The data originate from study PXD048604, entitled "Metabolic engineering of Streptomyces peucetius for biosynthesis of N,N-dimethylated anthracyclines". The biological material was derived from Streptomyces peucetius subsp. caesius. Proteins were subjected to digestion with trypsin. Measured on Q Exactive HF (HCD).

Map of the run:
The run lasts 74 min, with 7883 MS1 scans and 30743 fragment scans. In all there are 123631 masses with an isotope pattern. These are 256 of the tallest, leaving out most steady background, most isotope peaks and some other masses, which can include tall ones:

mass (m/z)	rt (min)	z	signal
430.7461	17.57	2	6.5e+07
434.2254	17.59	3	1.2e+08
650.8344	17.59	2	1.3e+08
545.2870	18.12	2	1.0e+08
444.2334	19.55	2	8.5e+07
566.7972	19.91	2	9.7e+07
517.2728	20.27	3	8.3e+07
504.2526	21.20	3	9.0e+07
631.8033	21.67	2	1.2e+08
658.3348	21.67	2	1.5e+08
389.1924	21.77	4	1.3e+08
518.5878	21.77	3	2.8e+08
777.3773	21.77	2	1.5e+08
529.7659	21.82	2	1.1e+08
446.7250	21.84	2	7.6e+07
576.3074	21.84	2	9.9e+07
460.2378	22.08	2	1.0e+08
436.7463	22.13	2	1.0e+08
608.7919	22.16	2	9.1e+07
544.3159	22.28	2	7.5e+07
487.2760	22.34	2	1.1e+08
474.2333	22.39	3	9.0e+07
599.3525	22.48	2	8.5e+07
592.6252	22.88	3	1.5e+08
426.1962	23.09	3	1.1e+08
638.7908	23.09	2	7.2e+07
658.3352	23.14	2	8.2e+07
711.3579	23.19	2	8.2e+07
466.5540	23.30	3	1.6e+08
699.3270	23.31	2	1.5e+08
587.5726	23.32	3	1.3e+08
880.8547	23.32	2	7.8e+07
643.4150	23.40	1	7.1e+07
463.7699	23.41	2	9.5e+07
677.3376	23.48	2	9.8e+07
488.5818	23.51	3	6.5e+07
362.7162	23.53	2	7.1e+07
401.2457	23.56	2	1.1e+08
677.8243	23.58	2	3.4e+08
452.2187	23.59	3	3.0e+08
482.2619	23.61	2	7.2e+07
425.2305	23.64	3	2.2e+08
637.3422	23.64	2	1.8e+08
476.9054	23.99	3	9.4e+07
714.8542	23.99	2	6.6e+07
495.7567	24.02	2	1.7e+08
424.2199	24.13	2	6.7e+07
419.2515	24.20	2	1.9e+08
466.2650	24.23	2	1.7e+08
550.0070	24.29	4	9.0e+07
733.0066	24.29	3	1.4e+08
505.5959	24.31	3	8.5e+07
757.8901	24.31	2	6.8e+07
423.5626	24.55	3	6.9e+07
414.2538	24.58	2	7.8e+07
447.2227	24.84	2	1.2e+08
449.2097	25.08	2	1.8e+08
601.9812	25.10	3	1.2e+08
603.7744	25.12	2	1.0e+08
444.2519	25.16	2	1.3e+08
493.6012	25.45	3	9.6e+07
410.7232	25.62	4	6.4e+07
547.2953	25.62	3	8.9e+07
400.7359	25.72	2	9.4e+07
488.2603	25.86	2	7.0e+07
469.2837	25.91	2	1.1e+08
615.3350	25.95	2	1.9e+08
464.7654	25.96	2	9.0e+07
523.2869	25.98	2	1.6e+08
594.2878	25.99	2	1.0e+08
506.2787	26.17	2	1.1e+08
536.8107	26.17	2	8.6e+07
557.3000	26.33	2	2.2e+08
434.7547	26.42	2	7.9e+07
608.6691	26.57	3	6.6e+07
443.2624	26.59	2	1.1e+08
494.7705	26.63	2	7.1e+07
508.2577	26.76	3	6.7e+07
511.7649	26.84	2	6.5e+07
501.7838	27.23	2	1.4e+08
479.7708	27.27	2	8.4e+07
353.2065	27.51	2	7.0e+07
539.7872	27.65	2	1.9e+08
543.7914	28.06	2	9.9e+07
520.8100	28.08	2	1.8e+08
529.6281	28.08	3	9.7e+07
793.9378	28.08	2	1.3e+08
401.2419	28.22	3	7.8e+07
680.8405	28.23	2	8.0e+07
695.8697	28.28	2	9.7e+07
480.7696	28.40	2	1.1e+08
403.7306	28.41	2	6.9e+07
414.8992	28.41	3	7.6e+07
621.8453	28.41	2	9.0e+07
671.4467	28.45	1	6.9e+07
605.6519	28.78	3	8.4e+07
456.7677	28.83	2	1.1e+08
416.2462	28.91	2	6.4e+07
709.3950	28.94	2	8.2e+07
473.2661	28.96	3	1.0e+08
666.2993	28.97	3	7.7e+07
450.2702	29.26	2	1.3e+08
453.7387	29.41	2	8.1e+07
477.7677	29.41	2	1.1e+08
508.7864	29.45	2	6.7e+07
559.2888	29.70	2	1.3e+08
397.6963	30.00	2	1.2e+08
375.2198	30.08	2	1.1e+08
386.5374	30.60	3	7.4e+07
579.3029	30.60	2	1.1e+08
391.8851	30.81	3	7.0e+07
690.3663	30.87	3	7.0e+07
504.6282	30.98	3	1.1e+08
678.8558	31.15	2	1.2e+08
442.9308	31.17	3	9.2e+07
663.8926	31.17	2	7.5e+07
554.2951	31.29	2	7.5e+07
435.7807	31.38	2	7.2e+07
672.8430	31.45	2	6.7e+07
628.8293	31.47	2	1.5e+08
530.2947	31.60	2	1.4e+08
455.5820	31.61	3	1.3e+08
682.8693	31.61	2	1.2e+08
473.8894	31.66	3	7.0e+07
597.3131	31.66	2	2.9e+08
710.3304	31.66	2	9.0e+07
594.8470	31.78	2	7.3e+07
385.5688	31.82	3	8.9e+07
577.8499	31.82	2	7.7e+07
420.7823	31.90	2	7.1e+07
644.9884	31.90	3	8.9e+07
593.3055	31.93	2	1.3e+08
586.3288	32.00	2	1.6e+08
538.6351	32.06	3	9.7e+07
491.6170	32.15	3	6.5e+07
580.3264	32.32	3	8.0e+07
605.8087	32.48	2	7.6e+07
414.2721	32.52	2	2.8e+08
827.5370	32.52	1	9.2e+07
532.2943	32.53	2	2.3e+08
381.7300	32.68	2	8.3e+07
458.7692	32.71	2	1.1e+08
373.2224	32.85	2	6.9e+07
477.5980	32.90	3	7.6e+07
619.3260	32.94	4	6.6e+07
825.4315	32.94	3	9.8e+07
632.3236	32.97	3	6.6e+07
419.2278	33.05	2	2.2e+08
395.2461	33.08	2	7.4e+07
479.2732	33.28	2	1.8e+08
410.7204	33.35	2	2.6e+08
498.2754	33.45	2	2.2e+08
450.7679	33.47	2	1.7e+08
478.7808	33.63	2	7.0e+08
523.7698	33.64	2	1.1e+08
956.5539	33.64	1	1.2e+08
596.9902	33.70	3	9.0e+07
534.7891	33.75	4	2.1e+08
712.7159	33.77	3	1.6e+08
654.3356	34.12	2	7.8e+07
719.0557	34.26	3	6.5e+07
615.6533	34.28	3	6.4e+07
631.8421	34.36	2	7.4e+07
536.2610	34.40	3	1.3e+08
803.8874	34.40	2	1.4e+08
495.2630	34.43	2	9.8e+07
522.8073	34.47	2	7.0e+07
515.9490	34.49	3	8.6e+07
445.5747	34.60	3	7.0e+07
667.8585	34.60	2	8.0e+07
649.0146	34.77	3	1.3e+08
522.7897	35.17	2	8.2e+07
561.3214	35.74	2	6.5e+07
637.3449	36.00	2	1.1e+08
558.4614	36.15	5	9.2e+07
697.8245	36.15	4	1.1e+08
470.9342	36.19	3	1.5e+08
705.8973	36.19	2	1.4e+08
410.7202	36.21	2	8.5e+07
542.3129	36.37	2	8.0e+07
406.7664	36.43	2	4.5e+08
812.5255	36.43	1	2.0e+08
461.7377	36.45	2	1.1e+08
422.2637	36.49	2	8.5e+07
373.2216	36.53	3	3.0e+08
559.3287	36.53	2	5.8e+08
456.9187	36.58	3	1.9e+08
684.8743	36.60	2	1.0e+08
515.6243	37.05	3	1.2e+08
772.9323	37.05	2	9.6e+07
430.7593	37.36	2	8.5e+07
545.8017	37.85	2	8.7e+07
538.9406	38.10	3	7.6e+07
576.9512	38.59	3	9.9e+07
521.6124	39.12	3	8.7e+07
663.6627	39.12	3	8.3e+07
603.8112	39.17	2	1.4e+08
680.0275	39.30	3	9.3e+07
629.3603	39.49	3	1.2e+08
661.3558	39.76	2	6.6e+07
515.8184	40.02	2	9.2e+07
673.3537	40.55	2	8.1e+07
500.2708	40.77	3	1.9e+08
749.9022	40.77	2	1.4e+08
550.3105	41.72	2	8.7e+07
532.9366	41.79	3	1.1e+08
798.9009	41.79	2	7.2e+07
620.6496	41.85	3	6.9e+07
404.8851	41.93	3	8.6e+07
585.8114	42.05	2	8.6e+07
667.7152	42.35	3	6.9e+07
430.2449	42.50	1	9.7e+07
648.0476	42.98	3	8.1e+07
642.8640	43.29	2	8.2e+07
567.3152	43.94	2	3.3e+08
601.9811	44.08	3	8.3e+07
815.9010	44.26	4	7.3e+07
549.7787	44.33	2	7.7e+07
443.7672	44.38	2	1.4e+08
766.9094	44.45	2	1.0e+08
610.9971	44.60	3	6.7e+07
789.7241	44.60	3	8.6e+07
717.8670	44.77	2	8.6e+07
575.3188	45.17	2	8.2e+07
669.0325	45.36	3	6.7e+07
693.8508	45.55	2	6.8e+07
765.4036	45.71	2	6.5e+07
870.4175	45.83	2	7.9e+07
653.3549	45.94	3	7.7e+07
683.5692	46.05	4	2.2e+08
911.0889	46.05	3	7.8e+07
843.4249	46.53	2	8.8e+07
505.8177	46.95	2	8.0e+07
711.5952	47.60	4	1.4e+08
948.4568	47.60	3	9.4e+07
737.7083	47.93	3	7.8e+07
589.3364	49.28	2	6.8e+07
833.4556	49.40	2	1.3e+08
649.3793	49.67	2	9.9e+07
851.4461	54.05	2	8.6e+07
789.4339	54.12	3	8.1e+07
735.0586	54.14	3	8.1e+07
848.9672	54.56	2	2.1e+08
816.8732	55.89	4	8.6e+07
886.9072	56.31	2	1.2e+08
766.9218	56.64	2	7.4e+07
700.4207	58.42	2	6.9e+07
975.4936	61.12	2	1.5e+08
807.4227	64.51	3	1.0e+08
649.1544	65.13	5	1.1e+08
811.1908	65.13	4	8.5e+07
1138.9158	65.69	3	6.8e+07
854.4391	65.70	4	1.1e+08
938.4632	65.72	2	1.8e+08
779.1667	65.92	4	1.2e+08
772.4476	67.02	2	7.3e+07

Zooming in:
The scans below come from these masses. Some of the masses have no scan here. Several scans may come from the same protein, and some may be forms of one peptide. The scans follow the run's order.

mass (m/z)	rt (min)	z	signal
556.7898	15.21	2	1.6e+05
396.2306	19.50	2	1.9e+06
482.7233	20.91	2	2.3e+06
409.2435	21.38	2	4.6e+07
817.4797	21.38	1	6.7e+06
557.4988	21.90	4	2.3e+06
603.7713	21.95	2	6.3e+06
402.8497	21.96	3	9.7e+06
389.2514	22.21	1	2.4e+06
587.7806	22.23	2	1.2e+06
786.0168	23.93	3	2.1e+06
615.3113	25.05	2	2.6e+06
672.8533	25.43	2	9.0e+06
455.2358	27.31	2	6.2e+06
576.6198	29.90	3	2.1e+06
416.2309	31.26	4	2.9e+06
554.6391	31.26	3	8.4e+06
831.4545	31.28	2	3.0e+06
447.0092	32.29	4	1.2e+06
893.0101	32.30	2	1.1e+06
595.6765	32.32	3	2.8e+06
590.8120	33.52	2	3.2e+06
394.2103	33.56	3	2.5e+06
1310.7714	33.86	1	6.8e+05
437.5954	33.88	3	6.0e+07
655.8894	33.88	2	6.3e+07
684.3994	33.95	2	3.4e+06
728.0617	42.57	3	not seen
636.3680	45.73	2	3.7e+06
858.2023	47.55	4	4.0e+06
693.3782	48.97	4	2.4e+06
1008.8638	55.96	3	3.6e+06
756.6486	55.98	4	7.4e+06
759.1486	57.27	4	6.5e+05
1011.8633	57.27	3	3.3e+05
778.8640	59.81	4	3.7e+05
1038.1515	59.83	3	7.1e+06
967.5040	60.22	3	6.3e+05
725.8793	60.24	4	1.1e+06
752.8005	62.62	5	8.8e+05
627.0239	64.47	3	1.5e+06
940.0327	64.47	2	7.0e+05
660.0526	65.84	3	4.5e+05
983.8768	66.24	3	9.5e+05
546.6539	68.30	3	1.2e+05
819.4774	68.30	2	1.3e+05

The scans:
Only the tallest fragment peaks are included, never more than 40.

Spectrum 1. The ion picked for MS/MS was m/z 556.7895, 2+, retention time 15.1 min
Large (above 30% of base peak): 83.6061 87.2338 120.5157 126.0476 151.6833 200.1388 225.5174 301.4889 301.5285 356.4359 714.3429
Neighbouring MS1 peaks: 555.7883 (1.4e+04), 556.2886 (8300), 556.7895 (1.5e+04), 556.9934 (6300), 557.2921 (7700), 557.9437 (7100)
Best hit: AQAKPPEDTR, 0.45; or anything else, 0.55
Explained peaks:
y6	714.3429

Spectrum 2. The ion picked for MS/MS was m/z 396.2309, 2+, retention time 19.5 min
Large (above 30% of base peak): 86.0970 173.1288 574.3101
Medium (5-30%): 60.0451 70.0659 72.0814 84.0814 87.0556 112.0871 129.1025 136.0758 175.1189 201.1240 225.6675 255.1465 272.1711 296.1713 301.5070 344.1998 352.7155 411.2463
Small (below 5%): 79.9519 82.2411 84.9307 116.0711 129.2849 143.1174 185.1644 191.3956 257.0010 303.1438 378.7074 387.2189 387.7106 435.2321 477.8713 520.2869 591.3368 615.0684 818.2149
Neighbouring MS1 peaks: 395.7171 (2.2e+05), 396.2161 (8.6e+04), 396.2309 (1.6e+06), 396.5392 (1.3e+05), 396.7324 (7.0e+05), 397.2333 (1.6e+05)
Best hit: not identified

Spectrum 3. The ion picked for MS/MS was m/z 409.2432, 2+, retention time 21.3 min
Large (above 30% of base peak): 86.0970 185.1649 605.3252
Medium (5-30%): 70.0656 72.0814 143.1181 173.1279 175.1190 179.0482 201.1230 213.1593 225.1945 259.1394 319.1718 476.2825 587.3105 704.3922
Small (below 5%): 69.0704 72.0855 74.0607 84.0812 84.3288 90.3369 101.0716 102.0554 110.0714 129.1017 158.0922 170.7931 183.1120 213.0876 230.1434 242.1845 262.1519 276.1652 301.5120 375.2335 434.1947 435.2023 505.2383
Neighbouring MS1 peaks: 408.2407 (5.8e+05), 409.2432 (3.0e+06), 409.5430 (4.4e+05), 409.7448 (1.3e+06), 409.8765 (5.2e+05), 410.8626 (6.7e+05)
Best hit: IVETVTR, 0.99
Protein: Small ribosomal subunit protein uS10 (rpsJ, A0ABY6IA58)
Explained peaks:
imm(L/I)	86.0970
a2	185.1649
y5	605.3252
imm(V)	72.0814
y4	476.2825
b2	213.1593
y1	175.1190
y2-NH3	259.1394
y5-H2O	587.3105
y6	704.3922
TV internal	201.1230
TV-CO internal	173.1279
y2	276.1652
y3	375.2335
y1-NH3	158.0922
TV-H2O internal	183.1120
imm(E)	102.0554
imm(T)	74.0607

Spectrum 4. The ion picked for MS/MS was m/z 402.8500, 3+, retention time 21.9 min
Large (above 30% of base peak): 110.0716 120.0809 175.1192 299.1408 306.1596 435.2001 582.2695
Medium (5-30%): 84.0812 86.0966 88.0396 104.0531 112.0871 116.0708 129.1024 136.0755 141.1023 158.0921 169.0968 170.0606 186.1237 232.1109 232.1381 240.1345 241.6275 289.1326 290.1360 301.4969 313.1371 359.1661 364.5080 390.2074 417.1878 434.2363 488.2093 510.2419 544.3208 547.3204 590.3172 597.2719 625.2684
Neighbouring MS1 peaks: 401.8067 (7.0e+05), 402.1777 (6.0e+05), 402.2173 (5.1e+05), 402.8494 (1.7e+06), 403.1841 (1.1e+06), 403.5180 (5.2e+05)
Best hit: DSREHFEMR, 0.99
Protein: Small ribosomal subunit protein uS10 (rpsJ, A0ABY6IA58)
Explained peaks:
imm(F)	120.0809
y1	175.1192
y2	306.1596
imm(H)	110.0716
y4	582.2695
y3	435.2001
y8 3+	364.5080
b5	625.2684
y1-NH3	158.0921
a1	88.0396
imm(R-NH3)	112.0871
SREH internal	510.2419
b4	488.2093
b5 2+	313.1371
y2-NH3	289.1326
imm(M)	104.0531
y3-H2O	417.1878
b3	359.1661
a5	597.2719

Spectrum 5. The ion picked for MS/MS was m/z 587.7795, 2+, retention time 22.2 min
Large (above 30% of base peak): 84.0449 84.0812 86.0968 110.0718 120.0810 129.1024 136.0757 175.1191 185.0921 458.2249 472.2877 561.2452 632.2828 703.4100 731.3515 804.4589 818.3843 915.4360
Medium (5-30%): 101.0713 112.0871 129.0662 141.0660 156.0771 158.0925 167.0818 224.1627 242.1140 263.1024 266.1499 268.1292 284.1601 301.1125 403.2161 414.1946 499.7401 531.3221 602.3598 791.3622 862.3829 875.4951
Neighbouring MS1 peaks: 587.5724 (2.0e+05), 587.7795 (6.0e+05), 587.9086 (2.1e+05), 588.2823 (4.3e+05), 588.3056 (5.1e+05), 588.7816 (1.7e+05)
Best hit: ASTPSVAPC[+57.0215]ER, 0.99
Explained peaks:
y5	632.2828
y4	561.2452
y1	175.1191
y8	915.4360
y7	818.3843
y6	731.3515
imm(E-H2O)	84.0449
y8 2+	458.2249
b3-H2O	242.1140
PSV-H2O internal	266.1499
y9-H2O 2+	499.7401
y1-NH3	158.0925
PSV internal	284.1601
b2-H2O	141.0660
imm(R-NH3)	112.0871

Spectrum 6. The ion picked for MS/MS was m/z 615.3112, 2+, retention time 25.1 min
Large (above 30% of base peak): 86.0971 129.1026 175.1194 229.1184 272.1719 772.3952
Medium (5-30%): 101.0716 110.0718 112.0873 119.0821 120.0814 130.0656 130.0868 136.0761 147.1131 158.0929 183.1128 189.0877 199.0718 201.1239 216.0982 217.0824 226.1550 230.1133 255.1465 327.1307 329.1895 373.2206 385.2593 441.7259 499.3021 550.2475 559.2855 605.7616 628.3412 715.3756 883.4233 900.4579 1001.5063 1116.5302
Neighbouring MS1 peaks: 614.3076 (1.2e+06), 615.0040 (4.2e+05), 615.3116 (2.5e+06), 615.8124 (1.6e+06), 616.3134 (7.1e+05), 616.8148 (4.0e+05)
Best hit: IDTQGSENIPR, 0.99
Protein: 1-acyl-sn-glycerol-3-phosphate acyltransferase (OGH68_04245, A0ABY6I4E0)
Explained peaks:
y7	772.3952
y2	272.1719
imm(L/I)	86.0971
y1	175.1194
b2	229.1184
a2	201.1239
y8	900.4579
TQ internal	230.1133
y6	715.3756
y2-NH3	255.1465
y8-NH3	883.4233
y9	1001.5063
imm(Q)	101.0716
y4	499.3021
y10	1116.5302
y8-H2O 2+	441.7259
DT internal	217.0824
y5	628.3412
DT-H2O internal	199.0718
imm(R-NH3)	112.0873
DT-CO internal	189.0877
y1-NH3	158.0929
y3	385.2593

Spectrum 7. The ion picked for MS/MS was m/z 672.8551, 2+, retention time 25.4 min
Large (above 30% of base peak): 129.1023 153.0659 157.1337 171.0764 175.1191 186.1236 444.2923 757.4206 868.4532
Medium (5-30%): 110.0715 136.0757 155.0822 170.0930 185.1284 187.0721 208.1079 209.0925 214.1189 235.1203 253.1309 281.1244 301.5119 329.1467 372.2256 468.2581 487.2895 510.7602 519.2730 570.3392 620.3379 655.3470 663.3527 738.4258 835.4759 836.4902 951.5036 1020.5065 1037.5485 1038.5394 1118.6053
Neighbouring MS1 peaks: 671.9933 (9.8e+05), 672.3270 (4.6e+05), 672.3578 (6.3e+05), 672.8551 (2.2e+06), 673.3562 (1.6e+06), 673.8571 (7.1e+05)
Best hit: NVYC[+57.0215]VIKSPHK, 0.60; or anything else, 0.40
Protein: Small ribosomal subunit protein uS10 (rpsJ, A0ABY6IA58), if the peptide is right
Explained peaks:
a2	186.1236
y1-H2O	129.1023
b2	214.1189
imm(H)	110.0715
imm(Y)	136.0757
y4	468.2581
y8-NH3	951.5036

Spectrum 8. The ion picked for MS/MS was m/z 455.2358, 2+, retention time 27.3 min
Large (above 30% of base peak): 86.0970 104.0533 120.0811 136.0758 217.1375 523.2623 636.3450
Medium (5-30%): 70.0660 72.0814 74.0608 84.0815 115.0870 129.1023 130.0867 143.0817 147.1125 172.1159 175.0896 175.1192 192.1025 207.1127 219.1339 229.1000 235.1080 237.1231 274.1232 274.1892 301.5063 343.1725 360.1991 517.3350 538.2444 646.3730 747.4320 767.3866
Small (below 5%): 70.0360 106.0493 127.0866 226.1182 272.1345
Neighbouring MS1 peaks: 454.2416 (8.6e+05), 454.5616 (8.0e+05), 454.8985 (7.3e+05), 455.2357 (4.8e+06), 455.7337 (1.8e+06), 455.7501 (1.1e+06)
Best hit: AAMLYANR, 0.99
Explained peaks:
imm(M)	104.0533
y4	523.2623
imm(Y)	136.0758
y5	636.3450
imm(L/I)	86.0970
a2	115.0870
y1	175.1192
y3	360.1991
b2	143.0817
b3	274.1232
y6	767.3866
YA internal	235.1080
YA-CO internal	207.1127
y3-NH3	343.1725
y2-NH3	272.1345

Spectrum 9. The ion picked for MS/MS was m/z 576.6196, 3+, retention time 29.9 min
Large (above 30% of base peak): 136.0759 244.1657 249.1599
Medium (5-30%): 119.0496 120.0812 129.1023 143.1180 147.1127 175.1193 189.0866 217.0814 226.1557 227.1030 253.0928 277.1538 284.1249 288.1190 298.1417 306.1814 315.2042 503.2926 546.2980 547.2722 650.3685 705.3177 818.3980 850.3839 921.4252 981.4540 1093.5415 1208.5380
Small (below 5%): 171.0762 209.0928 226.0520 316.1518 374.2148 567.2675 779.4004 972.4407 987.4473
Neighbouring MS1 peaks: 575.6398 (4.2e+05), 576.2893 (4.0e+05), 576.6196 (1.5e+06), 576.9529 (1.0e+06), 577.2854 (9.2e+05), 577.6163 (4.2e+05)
Best hit: YLSEAAPADWKHDPK, 0.90
Protein: Phosphate-binding protein (pstS, A0ABY6I9Z3)
Explained peaks:
imm(Y)	136.0759
a2	249.1599
y2	244.1657
SEA internal	288.1190
SE internal	217.0814
y1-H2O	129.1023
y9	1093.5415
y1	147.1127
y2-H2O	226.1557
b2	277.1538
SE-CO internal	189.0866
PAD internal	284.1249
y9 2+	547.2722
HD internal	253.0928
DWKH internal	567.2675

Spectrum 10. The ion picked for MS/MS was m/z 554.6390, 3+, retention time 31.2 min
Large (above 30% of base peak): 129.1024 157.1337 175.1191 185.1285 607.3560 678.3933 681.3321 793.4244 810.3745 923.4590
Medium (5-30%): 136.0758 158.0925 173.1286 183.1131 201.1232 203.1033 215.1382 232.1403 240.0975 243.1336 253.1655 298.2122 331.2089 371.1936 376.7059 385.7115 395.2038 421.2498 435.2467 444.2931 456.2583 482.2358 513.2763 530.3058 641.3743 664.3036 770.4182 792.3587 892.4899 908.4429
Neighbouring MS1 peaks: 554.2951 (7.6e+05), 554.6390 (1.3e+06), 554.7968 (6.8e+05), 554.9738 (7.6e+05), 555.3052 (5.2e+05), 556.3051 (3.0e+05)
Best hit: LRGEGKEVDAYIVGR, 0.99
Explained peaks:
y7	793.4244
y6	678.3933
y1	175.1191
y5	607.3560
y4	444.2931
y3	331.2089
imm(Y)	136.0758
b7-H2O 2+	376.7059
b6	641.3743
b7 2+	385.7115
b5	513.2763
y8	892.4899
b7	770.4182
b4	456.2583
b8 2+	435.2467
y1-NH3	158.0925
b2-NH3	253.1655
y2	232.1403
Apparently also in the isolation window: AILEQASGYR (2+), giving b2 185.1285, b3 298.2122, y3 395.2038, y4 482.2358, y6 681.3321, y7 810.3745, y8 923.4590

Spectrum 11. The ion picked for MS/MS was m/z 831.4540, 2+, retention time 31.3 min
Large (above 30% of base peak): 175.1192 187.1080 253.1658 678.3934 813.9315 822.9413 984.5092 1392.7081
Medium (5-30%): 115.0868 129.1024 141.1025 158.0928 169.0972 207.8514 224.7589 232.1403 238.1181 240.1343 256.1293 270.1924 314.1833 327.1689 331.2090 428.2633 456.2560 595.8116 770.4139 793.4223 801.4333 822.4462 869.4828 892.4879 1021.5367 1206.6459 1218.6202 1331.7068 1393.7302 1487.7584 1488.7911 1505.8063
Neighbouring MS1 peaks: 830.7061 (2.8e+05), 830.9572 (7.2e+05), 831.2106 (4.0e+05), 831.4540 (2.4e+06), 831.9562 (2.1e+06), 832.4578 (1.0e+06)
The same neutral mass as scan 10, at another charge and at about the same time. Recurring here: that scan's b4, b7, y1, y2, y3, y6, y7 and y8.
Best hit: LRGEGKEVDAYIVGR, 0.99
Explained peaks:
y6	678.3934
b9	984.5092
p-NH3 2+	822.9413
y13	1392.7081
b2-NH3	253.1658
y1	175.1192
b4	456.2560
b2	270.1924
y11	1206.6459
p-H2O 2+	822.4462
y8	892.4879
y9	1021.5367
b7	770.4139
y7	793.4223
y1-NH3	158.0928
y3	331.2090
y2	232.1403
b8	869.4828
b11	1218.6202
y3-NH3	314.1833
b12	1331.7068
a4	428.2633

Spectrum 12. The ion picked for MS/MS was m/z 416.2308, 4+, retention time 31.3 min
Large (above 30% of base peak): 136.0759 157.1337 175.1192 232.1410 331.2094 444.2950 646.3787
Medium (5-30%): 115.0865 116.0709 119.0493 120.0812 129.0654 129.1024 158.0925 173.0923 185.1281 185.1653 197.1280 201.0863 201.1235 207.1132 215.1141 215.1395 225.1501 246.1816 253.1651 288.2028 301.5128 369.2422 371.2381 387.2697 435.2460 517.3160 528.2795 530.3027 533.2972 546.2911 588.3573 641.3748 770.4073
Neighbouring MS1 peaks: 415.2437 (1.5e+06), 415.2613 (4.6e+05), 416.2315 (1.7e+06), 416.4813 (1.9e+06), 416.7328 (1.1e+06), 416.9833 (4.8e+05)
Same neutral mass as scan 11, at another charge and at about the same time. Recurring here: scan 11's y1, y2 and y3.
Best hit: LRGEGKEVDAYIVGR, 0.99
Explained peaks:
imm(Y)	136.0759
y3	331.2094
y1	175.1192
y2	232.1410
y4	444.2950
y1-NH3	158.0925
y2-NH3	215.1141
b8 2+	435.2460
b10 2+	528.2795
b6	641.3748
b2-NH3	253.1651

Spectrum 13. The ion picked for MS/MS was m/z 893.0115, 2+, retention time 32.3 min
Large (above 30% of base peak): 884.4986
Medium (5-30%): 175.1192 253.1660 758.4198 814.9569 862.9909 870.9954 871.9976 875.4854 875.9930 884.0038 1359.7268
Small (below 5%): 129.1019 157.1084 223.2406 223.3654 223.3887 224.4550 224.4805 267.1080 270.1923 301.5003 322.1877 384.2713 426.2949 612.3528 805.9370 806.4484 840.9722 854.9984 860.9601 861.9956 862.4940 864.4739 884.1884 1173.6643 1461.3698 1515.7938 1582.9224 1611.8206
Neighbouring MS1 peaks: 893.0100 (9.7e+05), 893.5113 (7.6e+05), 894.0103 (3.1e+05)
Best hit: IRRGENTISVTGNVLR, 0.90
Explained peaks:
p-NH3 2+	884.4986
p-H2O 2+	884.0038
y1	175.1192
y13	1359.7268
b2-NH3	253.1660
y14 2+	758.4198
y11	1173.6643
b3	426.2949
y1-H2O	157.1084
b2	270.1923
b15 2+	805.9370
b5	612.3528

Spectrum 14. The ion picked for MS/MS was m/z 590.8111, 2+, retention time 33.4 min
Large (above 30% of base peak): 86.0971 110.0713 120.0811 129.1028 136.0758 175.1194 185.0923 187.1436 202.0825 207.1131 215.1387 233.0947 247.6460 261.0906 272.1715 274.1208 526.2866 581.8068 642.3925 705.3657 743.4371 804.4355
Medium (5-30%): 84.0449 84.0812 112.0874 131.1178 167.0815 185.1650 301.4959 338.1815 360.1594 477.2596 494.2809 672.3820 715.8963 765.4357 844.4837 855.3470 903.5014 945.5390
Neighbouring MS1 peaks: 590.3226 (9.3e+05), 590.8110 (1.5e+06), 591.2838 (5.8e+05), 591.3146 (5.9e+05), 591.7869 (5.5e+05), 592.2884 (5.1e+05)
Best hit: EMVVIDRYR, 0.99
Explained peaks:
imm(L/I)	86.0971
y1	175.1194
imm(Y)	136.0758
b2	261.0906
a2	233.0947
p-H2O 2+	581.8068
y5-NH3	705.3657
y6-NH3	804.4355
y8 2+	526.2866
b3	360.1594
y3	494.2809
y7-NH3	903.5014
imm(E-H2O)	84.0449
y2	338.1815
imm(R-NH3)	112.0874
y3-NH3	477.2596

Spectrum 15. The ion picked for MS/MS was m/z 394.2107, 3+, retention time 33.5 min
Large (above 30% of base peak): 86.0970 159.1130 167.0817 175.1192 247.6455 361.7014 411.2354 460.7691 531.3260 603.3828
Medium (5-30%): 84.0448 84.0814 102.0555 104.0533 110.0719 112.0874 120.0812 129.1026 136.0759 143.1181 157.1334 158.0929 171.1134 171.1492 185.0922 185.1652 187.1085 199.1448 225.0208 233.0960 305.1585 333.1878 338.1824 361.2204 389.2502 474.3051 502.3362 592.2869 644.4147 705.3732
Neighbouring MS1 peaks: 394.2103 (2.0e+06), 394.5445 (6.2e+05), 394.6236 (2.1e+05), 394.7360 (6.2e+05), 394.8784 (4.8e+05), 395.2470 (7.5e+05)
Best hit: EMVVIDRYR, 0.99
Explained peaks:
imm(L/I)	86.0970
y6 2+	411.2354
y5 2+	361.7014
y7 2+	460.7691
y3 2+	247.6455
y1	175.1192
VV-CO internal	171.1492
y4-NH3	592.2869
y5-NH3	705.3732
imm(M)	104.0533
y4 2+	305.1585
imm(Y)	136.0759
imm(E-H2O)	84.0448
VV internal	199.1448
a1	102.0555
imm(R-NH3)	112.0874
y2	338.1824
a2	233.0960
y1-NH3	158.0929

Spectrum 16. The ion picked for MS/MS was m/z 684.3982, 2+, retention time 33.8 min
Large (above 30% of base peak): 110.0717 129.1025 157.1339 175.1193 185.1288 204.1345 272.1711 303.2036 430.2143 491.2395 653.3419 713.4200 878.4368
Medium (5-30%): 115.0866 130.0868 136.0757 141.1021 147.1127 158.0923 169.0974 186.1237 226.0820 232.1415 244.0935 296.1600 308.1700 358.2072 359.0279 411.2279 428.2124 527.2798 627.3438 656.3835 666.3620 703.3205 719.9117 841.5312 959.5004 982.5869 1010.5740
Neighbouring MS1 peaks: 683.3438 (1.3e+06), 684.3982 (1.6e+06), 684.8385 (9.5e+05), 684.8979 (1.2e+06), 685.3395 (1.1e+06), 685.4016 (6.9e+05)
Best hit: unknown

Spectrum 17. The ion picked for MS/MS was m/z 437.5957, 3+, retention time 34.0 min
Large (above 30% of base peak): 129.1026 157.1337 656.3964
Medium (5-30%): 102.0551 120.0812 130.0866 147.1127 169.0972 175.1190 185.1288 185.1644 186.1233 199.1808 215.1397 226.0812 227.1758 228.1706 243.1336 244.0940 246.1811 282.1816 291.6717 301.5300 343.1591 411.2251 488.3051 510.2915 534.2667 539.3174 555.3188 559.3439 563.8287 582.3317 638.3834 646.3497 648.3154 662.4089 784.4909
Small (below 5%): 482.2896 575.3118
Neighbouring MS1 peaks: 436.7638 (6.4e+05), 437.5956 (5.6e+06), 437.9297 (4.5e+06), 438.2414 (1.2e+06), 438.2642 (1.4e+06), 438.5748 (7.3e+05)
Best hit: ALENVKPALEVK, 0.99
Explained peaks:
a2	157.1337
y1-H2O	129.1026
y6	656.3964
y2	246.1811
b2	185.1288
y1	147.1127
EN internal	244.0940
PALE internal	411.2251
y1-NH3	130.0866
EN-H2O internal	226.0812
PA internal	169.0972
y7	784.4909
y2-H2O	228.1706
LE-CO internal	215.1397
PALEV internal	510.2915
y10 2+	563.8287
imm(E)	102.0551
LE internal	243.1336
PAL internal	282.1816
y10-NH3 2+	555.3188
y6-H2O	638.3834
y4	488.3051
ENV internal	343.1591
y5	559.3439

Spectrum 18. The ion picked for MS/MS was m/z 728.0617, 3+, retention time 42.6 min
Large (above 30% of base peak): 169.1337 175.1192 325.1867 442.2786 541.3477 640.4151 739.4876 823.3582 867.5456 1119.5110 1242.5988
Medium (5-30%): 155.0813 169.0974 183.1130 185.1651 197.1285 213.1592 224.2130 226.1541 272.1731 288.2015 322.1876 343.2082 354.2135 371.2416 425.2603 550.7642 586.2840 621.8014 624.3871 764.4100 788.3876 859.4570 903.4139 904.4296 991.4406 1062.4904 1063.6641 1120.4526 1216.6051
Best hit: LAHPSSDDPAAGPVQVVVAPVR, 0.99
Explained peaks:
y6	640.4151
y5	541.3477
y8	867.5456
y1	175.1192
y7	739.4876
PV-CO internal	169.1337
b12	1119.5110
b8	823.3582
PVQ internal	325.1867
y4	442.2786
y3	371.2416
b3	322.1876
b11	1062.4904
y3-NH3	354.2135
PV internal	197.1285
GP internal	155.0813
y10	1063.6641
PA internal	169.0974

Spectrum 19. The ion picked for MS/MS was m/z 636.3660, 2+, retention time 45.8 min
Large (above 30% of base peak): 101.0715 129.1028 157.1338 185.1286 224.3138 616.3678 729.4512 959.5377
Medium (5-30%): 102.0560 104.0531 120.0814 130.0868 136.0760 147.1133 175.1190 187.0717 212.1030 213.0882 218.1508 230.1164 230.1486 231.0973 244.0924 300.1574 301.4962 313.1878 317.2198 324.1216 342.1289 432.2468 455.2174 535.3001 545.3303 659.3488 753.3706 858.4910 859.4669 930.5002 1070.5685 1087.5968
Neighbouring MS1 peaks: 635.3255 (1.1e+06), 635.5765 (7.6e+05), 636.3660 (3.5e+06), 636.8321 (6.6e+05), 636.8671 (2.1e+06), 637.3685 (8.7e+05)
Best hit: ALQTELALDVAK, 0.99
Explained peaks:
a2	157.1338
imm(Q)	101.0715
y9	959.5377
y6	616.3678
y7	729.4512
b2	185.1286
y1-H2O	129.1028
y5	545.3303
y1	147.1133
y10-H2O 2+	535.3001
y8	858.4910
y2	218.1508
y3	317.2198
y4	432.2468
b3	313.1878
ALD internal	300.1574
TE-H2O internal	213.0882
y10-NH3	1070.5685
TE internal	231.0973
imm(E)	102.0560
y1-NH3	130.0868
y10	1087.5968

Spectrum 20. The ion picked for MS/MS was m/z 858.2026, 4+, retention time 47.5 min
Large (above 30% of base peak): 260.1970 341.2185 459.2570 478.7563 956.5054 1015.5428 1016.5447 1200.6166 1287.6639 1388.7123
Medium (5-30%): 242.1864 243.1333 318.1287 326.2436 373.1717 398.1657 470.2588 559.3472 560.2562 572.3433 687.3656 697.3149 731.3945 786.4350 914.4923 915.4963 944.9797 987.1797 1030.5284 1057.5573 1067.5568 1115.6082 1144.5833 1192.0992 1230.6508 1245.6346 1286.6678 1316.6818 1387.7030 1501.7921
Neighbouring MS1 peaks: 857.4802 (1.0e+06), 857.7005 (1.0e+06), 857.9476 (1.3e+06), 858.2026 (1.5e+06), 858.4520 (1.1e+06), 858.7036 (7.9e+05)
Best hit: NLLETTDLKPSEVVHLNAHATSTPQGDVAEIK isolated at M+2, 0.90
Explained peaks:
y9	956.5054
b3	341.2185
y23 2+	1200.6166
y9 2+	478.7563
y2	260.1970
y5	559.3472
y7	731.3945
y12	1245.6346
y11	1144.5833
PQGD internal	398.1657
TTD internal	318.1287
y10	1057.5573
b4	470.2588
y13	1316.6818
LE internal	243.1333
y30 3+	1067.5568
y2-H2O	242.1864
y23-NH3 2+	1192.0992
y18 2+	944.9797

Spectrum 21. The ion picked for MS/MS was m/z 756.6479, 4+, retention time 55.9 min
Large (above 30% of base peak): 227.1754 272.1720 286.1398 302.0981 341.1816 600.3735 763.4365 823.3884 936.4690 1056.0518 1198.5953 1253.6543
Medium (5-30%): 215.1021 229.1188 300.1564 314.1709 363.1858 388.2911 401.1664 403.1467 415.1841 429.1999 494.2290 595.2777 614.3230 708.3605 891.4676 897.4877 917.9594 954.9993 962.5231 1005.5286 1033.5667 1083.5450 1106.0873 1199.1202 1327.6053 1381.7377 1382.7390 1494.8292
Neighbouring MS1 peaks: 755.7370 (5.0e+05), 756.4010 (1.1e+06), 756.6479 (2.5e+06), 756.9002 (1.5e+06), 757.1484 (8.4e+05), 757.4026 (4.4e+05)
Best hit: LLDGEVDAVTTDDAILKGYAAQYPDKLK isolated at M+1, 0.90
Explained peaks:
DGE internal	302.0981
y5	600.3735
y11	1253.6543
LDG internal	286.1398
y19 2+	1056.0518
b2	227.1754
y6	763.4365
PDK internal	341.1816
y3	388.2911
LDGE internal	415.1841
y13	1494.8292
y18 2+	1005.5286
DGEV internal	401.1664
y12 13C	1382.7390
y8	962.5231
y12	1381.7377
y16 2+	897.4877
y9	1033.5667
y17 2+	954.9993
DAI internal	300.1564
TDDA internal	403.1467

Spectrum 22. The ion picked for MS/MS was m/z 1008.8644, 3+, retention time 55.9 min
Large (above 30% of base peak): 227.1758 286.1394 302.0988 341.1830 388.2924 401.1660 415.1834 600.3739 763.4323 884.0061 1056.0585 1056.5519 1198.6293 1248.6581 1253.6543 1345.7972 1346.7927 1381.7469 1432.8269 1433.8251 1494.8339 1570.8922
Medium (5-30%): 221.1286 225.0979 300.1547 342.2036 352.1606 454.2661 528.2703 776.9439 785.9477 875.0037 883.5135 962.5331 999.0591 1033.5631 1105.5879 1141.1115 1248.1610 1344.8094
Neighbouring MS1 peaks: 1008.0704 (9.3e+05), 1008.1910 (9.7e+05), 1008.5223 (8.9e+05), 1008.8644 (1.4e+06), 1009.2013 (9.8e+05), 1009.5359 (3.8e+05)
Best hit: LLDGEVDAVTTDDAILKGYAAQYPDKLK isolated at M+2, 0.99
Explained peaks:
y11	1253.6543
DGE internal	302.0988
y5	600.3739
LDGE internal	415.1834
y23 2+ 13C	1248.6581
LDG internal	286.1394
y19 2+ 13C	1056.5519
y13	1494.8339
y12	1381.7469
b2	227.1758
PDK internal	341.1830
y6	763.4323
y22 2+	1198.6293
y3	388.2924
DGEV internal	401.1660
y19 2+	1056.0585
b3	342.2036
y23 2+	1248.1610
b5	528.2703
y8	962.5331
y9	1033.5631
y21 2+	1141.1115
PDKL internal	454.2661
DAI internal	300.1547
y20 2+	1105.5879

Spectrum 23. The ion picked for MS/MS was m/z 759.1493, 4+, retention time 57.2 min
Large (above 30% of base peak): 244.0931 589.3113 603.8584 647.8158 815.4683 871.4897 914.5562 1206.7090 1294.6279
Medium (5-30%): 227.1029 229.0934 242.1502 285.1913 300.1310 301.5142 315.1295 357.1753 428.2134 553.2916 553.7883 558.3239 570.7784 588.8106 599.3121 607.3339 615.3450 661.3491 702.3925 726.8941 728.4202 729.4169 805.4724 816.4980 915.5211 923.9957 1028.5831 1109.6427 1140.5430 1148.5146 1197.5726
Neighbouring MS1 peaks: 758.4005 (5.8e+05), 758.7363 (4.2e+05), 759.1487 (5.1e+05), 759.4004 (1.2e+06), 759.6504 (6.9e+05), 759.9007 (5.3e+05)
Best hit: FGRLDILVNNAADGALVPGPEVTDSHLDK, 0.90
Explained peaks:
y12	1294.6279
b5	589.3113
b7	815.4683
ADG internal	244.0931
y12 2+	647.8158
b8	914.5562
GAL internal	242.1502
b6	702.3925
DGAL internal	357.1753
y5	599.3121
b9	1028.5831
b11 2+	607.3339
y10 2+	570.7784
y11	1197.5726
AADG internal	315.1295
y10	1140.5430
NNA internal	300.1310

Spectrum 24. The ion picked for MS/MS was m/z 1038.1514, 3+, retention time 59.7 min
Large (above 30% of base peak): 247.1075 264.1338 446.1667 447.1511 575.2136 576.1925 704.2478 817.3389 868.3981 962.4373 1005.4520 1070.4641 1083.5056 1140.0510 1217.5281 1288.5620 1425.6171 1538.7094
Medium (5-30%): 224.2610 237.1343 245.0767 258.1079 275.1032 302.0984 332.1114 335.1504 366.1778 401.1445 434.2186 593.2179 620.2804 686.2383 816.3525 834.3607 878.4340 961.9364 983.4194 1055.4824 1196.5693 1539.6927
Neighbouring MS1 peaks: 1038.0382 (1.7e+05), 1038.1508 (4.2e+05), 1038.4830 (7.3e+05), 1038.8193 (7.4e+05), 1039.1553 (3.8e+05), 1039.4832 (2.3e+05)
Best hit: QYGDEQIIGVSGPTELHAFSDTFGEVC[+57.0215]R, 0.99
Explained peaks:
y10	1217.5281
y11	1288.5620
y12	1425.6171
y20 2+	1083.5056
y7	868.3981
b4-NH3	447.1511
b5-NH3	576.1925
b7-NH3	817.3389
y18 2+	1005.4520
y21 2+	1140.0510
y9	1070.4641
b6-NH3	704.2478
a2	264.1338
y13	1538.7094
b5-H2O	575.2136
y17 2+ 13C	962.4373
b4-H2O	446.1667
GDE internal	302.0984
b5	593.2179
y5	620.2804
b2-NH3	275.1032
y8	983.4194
EQ internal	258.1079
DE internal	245.0767
b7-H2O	816.3525
y17 2+	961.9364
y3	434.2186
y22 2+	1196.5693
b7	834.3607
y2	335.1504

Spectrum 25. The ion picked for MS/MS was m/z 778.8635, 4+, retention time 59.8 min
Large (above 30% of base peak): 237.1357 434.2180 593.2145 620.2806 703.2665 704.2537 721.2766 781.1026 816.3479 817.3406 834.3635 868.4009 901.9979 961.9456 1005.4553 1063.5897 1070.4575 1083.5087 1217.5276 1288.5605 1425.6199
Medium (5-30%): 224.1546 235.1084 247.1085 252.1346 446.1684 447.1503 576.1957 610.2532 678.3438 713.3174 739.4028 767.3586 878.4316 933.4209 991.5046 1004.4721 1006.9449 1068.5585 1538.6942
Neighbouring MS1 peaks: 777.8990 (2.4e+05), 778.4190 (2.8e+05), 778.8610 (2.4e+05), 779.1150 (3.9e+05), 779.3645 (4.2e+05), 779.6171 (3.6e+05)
The same neutral mass as scan 24, at another charge and at about the same time. The peaks in common include scan 24's y9, y10, y11, y12, y13, y17 2+, y18 2+ and y20 2+.
Best hit: QYGDEQIIGVSGPTELHAFSDTFGEVC[+57.0215]R, 0.99
Explained peaks:
y11	1288.5605
y12	1425.6199
y5	620.2806
b7	834.3635
b6	721.2766
y10	1217.5276
y18 2+	1005.4553
y7	868.4009
y9	1070.4575
b6-H2O	703.2665
b7-NH3	817.3406
y20 2+	1083.5087
b7-H2O	816.3479
y3	434.2180
y17 2+	961.9456
b6-NH3	704.2537
b5	593.2145
y6	767.3586
b5-NH3	576.1957
b9	1004.4721
b4-NH3	447.1503
y12 2+	713.3174
y16 2+	933.4209
FS internal	235.1084
y13	1538.6942
b4-H2O	446.1684

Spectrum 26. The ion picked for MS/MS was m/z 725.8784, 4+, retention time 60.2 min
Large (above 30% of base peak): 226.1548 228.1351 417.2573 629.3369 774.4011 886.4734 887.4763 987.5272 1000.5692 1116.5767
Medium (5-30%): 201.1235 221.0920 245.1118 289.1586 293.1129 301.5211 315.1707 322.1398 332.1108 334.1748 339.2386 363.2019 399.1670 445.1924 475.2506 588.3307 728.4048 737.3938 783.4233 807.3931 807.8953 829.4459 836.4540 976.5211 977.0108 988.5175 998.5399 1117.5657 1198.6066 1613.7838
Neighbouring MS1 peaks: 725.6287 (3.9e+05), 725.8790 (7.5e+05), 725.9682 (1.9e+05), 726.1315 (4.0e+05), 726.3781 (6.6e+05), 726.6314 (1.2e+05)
Best hit: AVGYLSDELPKLPWDVETGTVPDKGGR isolated at M+1, 0.90
Explained peaks:
y6	629.3369
y4	417.2573
y9 13C	887.4763
y9	886.4734
PK internal	226.1548
y10	987.5272
y11	1116.5767
b3	228.1351
y18 2+	976.5211
SDE internal	332.1108
GY internal	221.0920
LPK internal	339.2386
LSDE internal	445.1924
y7	728.4048
PKLPWD internal	737.3938
y15	1613.7838
y15 2+ 13C	807.8953
y15 2+	807.3931
y3	289.1586
y6 2+	315.1707
PWD internal	399.1670
y8	829.4459
GYL internal	334.1748
LS internal	201.1235
y22 2+	1198.6066

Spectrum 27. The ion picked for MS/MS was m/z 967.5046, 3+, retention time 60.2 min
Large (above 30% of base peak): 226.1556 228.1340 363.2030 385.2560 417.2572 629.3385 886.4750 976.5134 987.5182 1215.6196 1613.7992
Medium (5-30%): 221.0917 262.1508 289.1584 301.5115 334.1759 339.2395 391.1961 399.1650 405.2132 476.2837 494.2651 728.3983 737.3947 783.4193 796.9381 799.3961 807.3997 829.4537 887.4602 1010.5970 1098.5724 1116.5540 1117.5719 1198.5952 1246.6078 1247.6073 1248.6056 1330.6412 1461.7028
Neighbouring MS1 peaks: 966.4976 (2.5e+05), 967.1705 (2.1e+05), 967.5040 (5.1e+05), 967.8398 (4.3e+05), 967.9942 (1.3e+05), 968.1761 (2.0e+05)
Best hit: AVGYLSDELPKLPWDVETGTVPDKGGR isolated at M+1, 0.99
Explained peaks:
y6	629.3385
y4	417.2572
y15	1613.7992
PK internal	226.1556
y10	987.5182
a4	363.2030
b3	228.1340
y9	886.4750
y12	1215.6196
y18 2+	976.5134
y11	1116.5540
y15 2+	807.3997
LPK internal	339.2395
PWD internal	399.1650
b4	391.1961
y3	289.1584
y7	728.3983
GYL internal	334.1759
y22 2+	1198.5952
PKLPWD internal	737.3947
GY internal	221.0917
y8	829.4537
y13	1330.6412
y10 2+	494.2651
y11-H2O	1098.5724

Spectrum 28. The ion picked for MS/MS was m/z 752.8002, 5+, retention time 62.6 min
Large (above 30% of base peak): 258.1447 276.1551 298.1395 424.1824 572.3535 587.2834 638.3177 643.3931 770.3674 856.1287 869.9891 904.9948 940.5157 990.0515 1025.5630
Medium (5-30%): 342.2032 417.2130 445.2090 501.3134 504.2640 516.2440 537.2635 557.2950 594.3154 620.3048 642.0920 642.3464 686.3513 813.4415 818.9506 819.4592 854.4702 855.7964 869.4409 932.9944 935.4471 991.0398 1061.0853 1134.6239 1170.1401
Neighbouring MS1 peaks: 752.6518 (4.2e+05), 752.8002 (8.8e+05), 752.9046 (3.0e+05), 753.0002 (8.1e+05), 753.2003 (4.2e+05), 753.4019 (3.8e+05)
Best hit: DLINTPPNDLTPEAFAAVATAAGKEHGVKVQVLDEK isolated at M+1, 0.85; or anything else, 0.15
Explained peaks:
PPND internal	424.1824
y18 2+	940.5157
PEA internal	298.1395
y25 3+ 13C	856.1287
PPNDLT internal	638.3177
y2	276.1551
y20 2+	1025.5630
y2-H2O	258.1447
y19 2+	990.0515
y17 2+	904.9948
PEAFAA internal	587.2834
y21 2+	1061.0853
b3	342.2032
y25 3+	855.7964
b5	557.2950
y16 2+	854.4702
PEAF internal	445.2090
y22 2+	1134.6239
PPNDL internal	537.2635
y23 2+	1170.1401
y15 2+ 13C	819.4592
y7-NH3	813.4415
y15 2+	818.9506
PEAFA internal	516.2440
y4	504.2640

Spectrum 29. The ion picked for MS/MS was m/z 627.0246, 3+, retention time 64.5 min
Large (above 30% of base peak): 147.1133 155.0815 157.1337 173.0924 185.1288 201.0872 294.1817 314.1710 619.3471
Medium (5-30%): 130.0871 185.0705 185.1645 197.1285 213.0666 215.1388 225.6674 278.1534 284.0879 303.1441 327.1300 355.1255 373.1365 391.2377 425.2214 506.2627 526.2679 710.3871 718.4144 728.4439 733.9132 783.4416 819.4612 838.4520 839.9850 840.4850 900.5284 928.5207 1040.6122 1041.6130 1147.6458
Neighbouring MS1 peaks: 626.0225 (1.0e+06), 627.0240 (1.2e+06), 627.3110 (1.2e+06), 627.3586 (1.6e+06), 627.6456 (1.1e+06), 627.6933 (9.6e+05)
Best hit: AELVYRPVIGAALTMFK, 0.99
Protein: 1-acyl-sn-glycerol-3-phosphate acyltransferase (OGH68_04245, A0ABY6I4E0)
Explained peaks:
b2	201.0872
a2	173.0924
AL-CO internal	157.1337
y2	294.1817
AL internal	185.1288
y1	147.1133
b3	314.1710
y13 2+	733.9132
y8	838.4520
y14 2+	783.4416
y1-NH3	130.0871
y15 2+ 13C	840.4850
y4	526.2679
y3	425.2214
LT internal	215.1388
b9	1041.6130
PV internal	197.1285
y11	1147.6458
y15 2+	839.9850
a8	900.5284
b8	928.5207
y6	710.3871

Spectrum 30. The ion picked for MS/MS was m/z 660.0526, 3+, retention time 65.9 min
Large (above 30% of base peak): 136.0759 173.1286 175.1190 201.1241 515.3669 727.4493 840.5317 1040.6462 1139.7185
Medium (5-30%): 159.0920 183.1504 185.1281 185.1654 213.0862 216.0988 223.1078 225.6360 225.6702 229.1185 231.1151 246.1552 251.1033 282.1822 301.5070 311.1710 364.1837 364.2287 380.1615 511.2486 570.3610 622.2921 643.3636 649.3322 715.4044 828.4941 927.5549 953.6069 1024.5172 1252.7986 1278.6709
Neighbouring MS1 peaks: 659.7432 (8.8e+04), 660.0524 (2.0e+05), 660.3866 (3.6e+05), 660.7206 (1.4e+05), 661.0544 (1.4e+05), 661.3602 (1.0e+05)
Best hit: LSQFSYLVSLLPDKIVR, 0.99
Explained peaks:
y6	727.4493
y9	1040.6462
b2	201.1241
y10	1139.7185
y7	840.5317
imm(Y)	136.0759
y1	175.1190
y4	515.3669
a2	173.1286
y8	953.6069
PD internal	213.0862
SY internal	251.1033
SQ internal	216.0988
SY-CO internal	223.1078
y11	1252.7986
y10 2+	570.3610
y6 2+	364.2287
b3-H2O	311.1710

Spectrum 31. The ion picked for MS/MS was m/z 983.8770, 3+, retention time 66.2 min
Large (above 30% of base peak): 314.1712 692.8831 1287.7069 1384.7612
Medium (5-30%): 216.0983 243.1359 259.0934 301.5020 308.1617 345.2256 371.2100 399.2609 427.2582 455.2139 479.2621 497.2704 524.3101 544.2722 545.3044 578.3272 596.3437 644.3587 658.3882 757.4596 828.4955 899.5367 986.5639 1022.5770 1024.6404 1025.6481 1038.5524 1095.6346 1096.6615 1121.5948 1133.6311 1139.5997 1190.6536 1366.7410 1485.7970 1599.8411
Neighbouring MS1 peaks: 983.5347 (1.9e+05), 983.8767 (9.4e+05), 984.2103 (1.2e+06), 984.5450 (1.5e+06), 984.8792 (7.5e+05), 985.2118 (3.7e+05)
Best hit: LAELPLGGTAVGTGINTPPGFSAAVIAEVAR, 0.99
Explained peaks:
y14 2+	692.8831
y14	1384.7612
b3	314.1712
y13	1287.7069
y10	986.5639
y5	545.3044
y8	828.4955
y6	658.3882
y7	757.4596
y9	899.5367
y12	1190.6536
y13 2+	644.3587
b4	427.2582
y11	1133.6311
EL internal	243.1359
a4	399.2609
NT internal	216.0983
PLGGTA internal	497.2704
b5	524.3101
y15	1485.7970
y16	1599.8411
y3	345.2256
y14-H2O	1366.7410

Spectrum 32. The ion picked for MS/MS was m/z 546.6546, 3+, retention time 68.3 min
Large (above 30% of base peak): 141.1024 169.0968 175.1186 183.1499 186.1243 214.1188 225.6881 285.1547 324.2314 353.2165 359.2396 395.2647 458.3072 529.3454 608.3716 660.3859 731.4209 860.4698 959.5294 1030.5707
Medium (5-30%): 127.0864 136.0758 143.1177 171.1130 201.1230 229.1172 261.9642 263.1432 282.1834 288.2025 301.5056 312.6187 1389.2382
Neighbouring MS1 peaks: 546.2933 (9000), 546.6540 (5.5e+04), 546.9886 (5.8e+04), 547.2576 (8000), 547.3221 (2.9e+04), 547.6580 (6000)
Best hit: NVAPLLAVEAMAVALR, 0.99
Explained peaks:
y5	529.3454
a2	186.1243
y7	731.4209
b2	214.1188
y4	458.3072
y6	660.3859
y3	359.2396
y8	860.4698
APLL internal	395.2647
y10	1030.5707
y1	175.1186
AP-CO internal	141.1024
y9	959.5294
b3	285.1547
b6	608.3716
AP internal	169.0968
VA-CO internal	143.1177
y2	288.2025
VE internal	229.1172
VA internal	171.1130
VE-CO internal	201.1230

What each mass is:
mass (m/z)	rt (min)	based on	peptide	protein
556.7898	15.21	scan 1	AQAKPPEDTR (only a guess)	-
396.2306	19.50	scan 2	unassigned	-
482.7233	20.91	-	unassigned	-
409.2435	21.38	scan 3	IVETVTR	rpsJ
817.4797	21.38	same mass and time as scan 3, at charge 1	IVETVTR	rpsJ
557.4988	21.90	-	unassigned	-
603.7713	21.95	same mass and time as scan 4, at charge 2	DSREHFEMR	rpsJ
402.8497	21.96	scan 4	DSREHFEMR	rpsJ
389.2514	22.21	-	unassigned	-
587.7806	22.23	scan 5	ASTPSVAPC[+57.0215]ER	-
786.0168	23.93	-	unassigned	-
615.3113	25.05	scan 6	IDTQGSENIPR	1-acyl-sn-glycerol-3-phosphate acyltransferase (A0ABY6I4E0)
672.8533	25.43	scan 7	NVYC[+57.0215]VIKSPHK (uncertain)	rpsJ, if the peptide is right
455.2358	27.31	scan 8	AAMLYANR	-
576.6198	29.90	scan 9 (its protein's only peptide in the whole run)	YLSEAAPADWKHDPK	pstS (rests on one peptide)
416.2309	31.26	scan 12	LRGEGKEVDAYIVGR	-
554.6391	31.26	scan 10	LRGEGKEVDAYIVGR	-
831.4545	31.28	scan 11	LRGEGKEVDAYIVGR	-
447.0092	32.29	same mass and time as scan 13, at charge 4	IRRGENTISVTGNVLR	-
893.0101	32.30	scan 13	IRRGENTISVTGNVLR	-
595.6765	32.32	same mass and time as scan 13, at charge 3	IRRGENTISVTGNVLR	-
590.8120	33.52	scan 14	EMVVIDRYR	-
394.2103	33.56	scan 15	EMVVIDRYR	-
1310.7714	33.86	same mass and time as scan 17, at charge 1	ALENVKPALEVK	-
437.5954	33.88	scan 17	ALENVKPALEVK	-
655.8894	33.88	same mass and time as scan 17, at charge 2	ALENVKPALEVK	-
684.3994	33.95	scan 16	unassigned	-
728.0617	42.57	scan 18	LAHPSSDDPAAGPVQVVVAPVR	-
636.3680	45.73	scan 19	ALQTELALDVAK	-
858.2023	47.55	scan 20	NLLETTDLKPSEVVHLNAHATSTPQGDVAEIK isolated at M+2	-
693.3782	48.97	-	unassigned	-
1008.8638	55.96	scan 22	LLDGEVDAVTTDDAILKGYAAQYPDKLK isolated at M+2	-
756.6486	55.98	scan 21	LLDGEVDAVTTDDAILKGYAAQYPDKLK isolated at M+1	-
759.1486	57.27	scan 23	FGRLDILVNNAADGALVPGPEVTDSHLDK	-
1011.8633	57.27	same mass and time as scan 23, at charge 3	FGRLDILVNNAADGALVPGPEVTDSHLDK	-
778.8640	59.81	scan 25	QYGDEQIIGVSGPTELHAFSDTFGEVC[+57.0215]R	-
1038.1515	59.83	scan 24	QYGDEQIIGVSGPTELHAFSDTFGEVC[+57.0215]R	-
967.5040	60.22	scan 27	AVGYLSDELPKLPWDVETGTVPDKGGR isolated at M+1	-
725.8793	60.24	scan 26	AVGYLSDELPKLPWDVETGTVPDKGGR isolated at M+1	-
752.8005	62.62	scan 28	DLINTPPNDLTPEAFAAVATAAGKEHGVKVQVLDEK isolated at M+1	-
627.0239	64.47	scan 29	AELVYRPVIGAALTMFK	1-acyl-sn-glycerol-3-phosphate acyltransferase (A0ABY6I4E0)
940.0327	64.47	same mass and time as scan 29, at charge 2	AELVYRPVIGAALTMFK	1-acyl-sn-glycerol-3-phosphate acyltransferase (A0ABY6I4E0)
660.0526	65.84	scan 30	LSQFSYLVSLLPDKIVR	-
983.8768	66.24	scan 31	LAELPLGGTAVGTGINTPPGFSAAVIAEVAR	-
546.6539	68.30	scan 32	NVAPLLAVEAMAVALR	-
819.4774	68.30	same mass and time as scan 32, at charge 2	NVAPLLAVEAMAVALR	-

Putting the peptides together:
- Scans 3 and 4: 2 peptides of Small ribosomal subunit protein uS10 (rpsJ, A0ABY6IA58). These scans cover residues 25-31 and 60-68 of its 102 residues. Scan 7 may belong here too.
- Scans 6 and 29: 2 peptides of 1-acyl-sn-glycerol-3-phosphate acyltransferase (OGH68_04245, A0ABY6I4E0). These scans cover residues 2-18 and 24-34 of its 240 residues.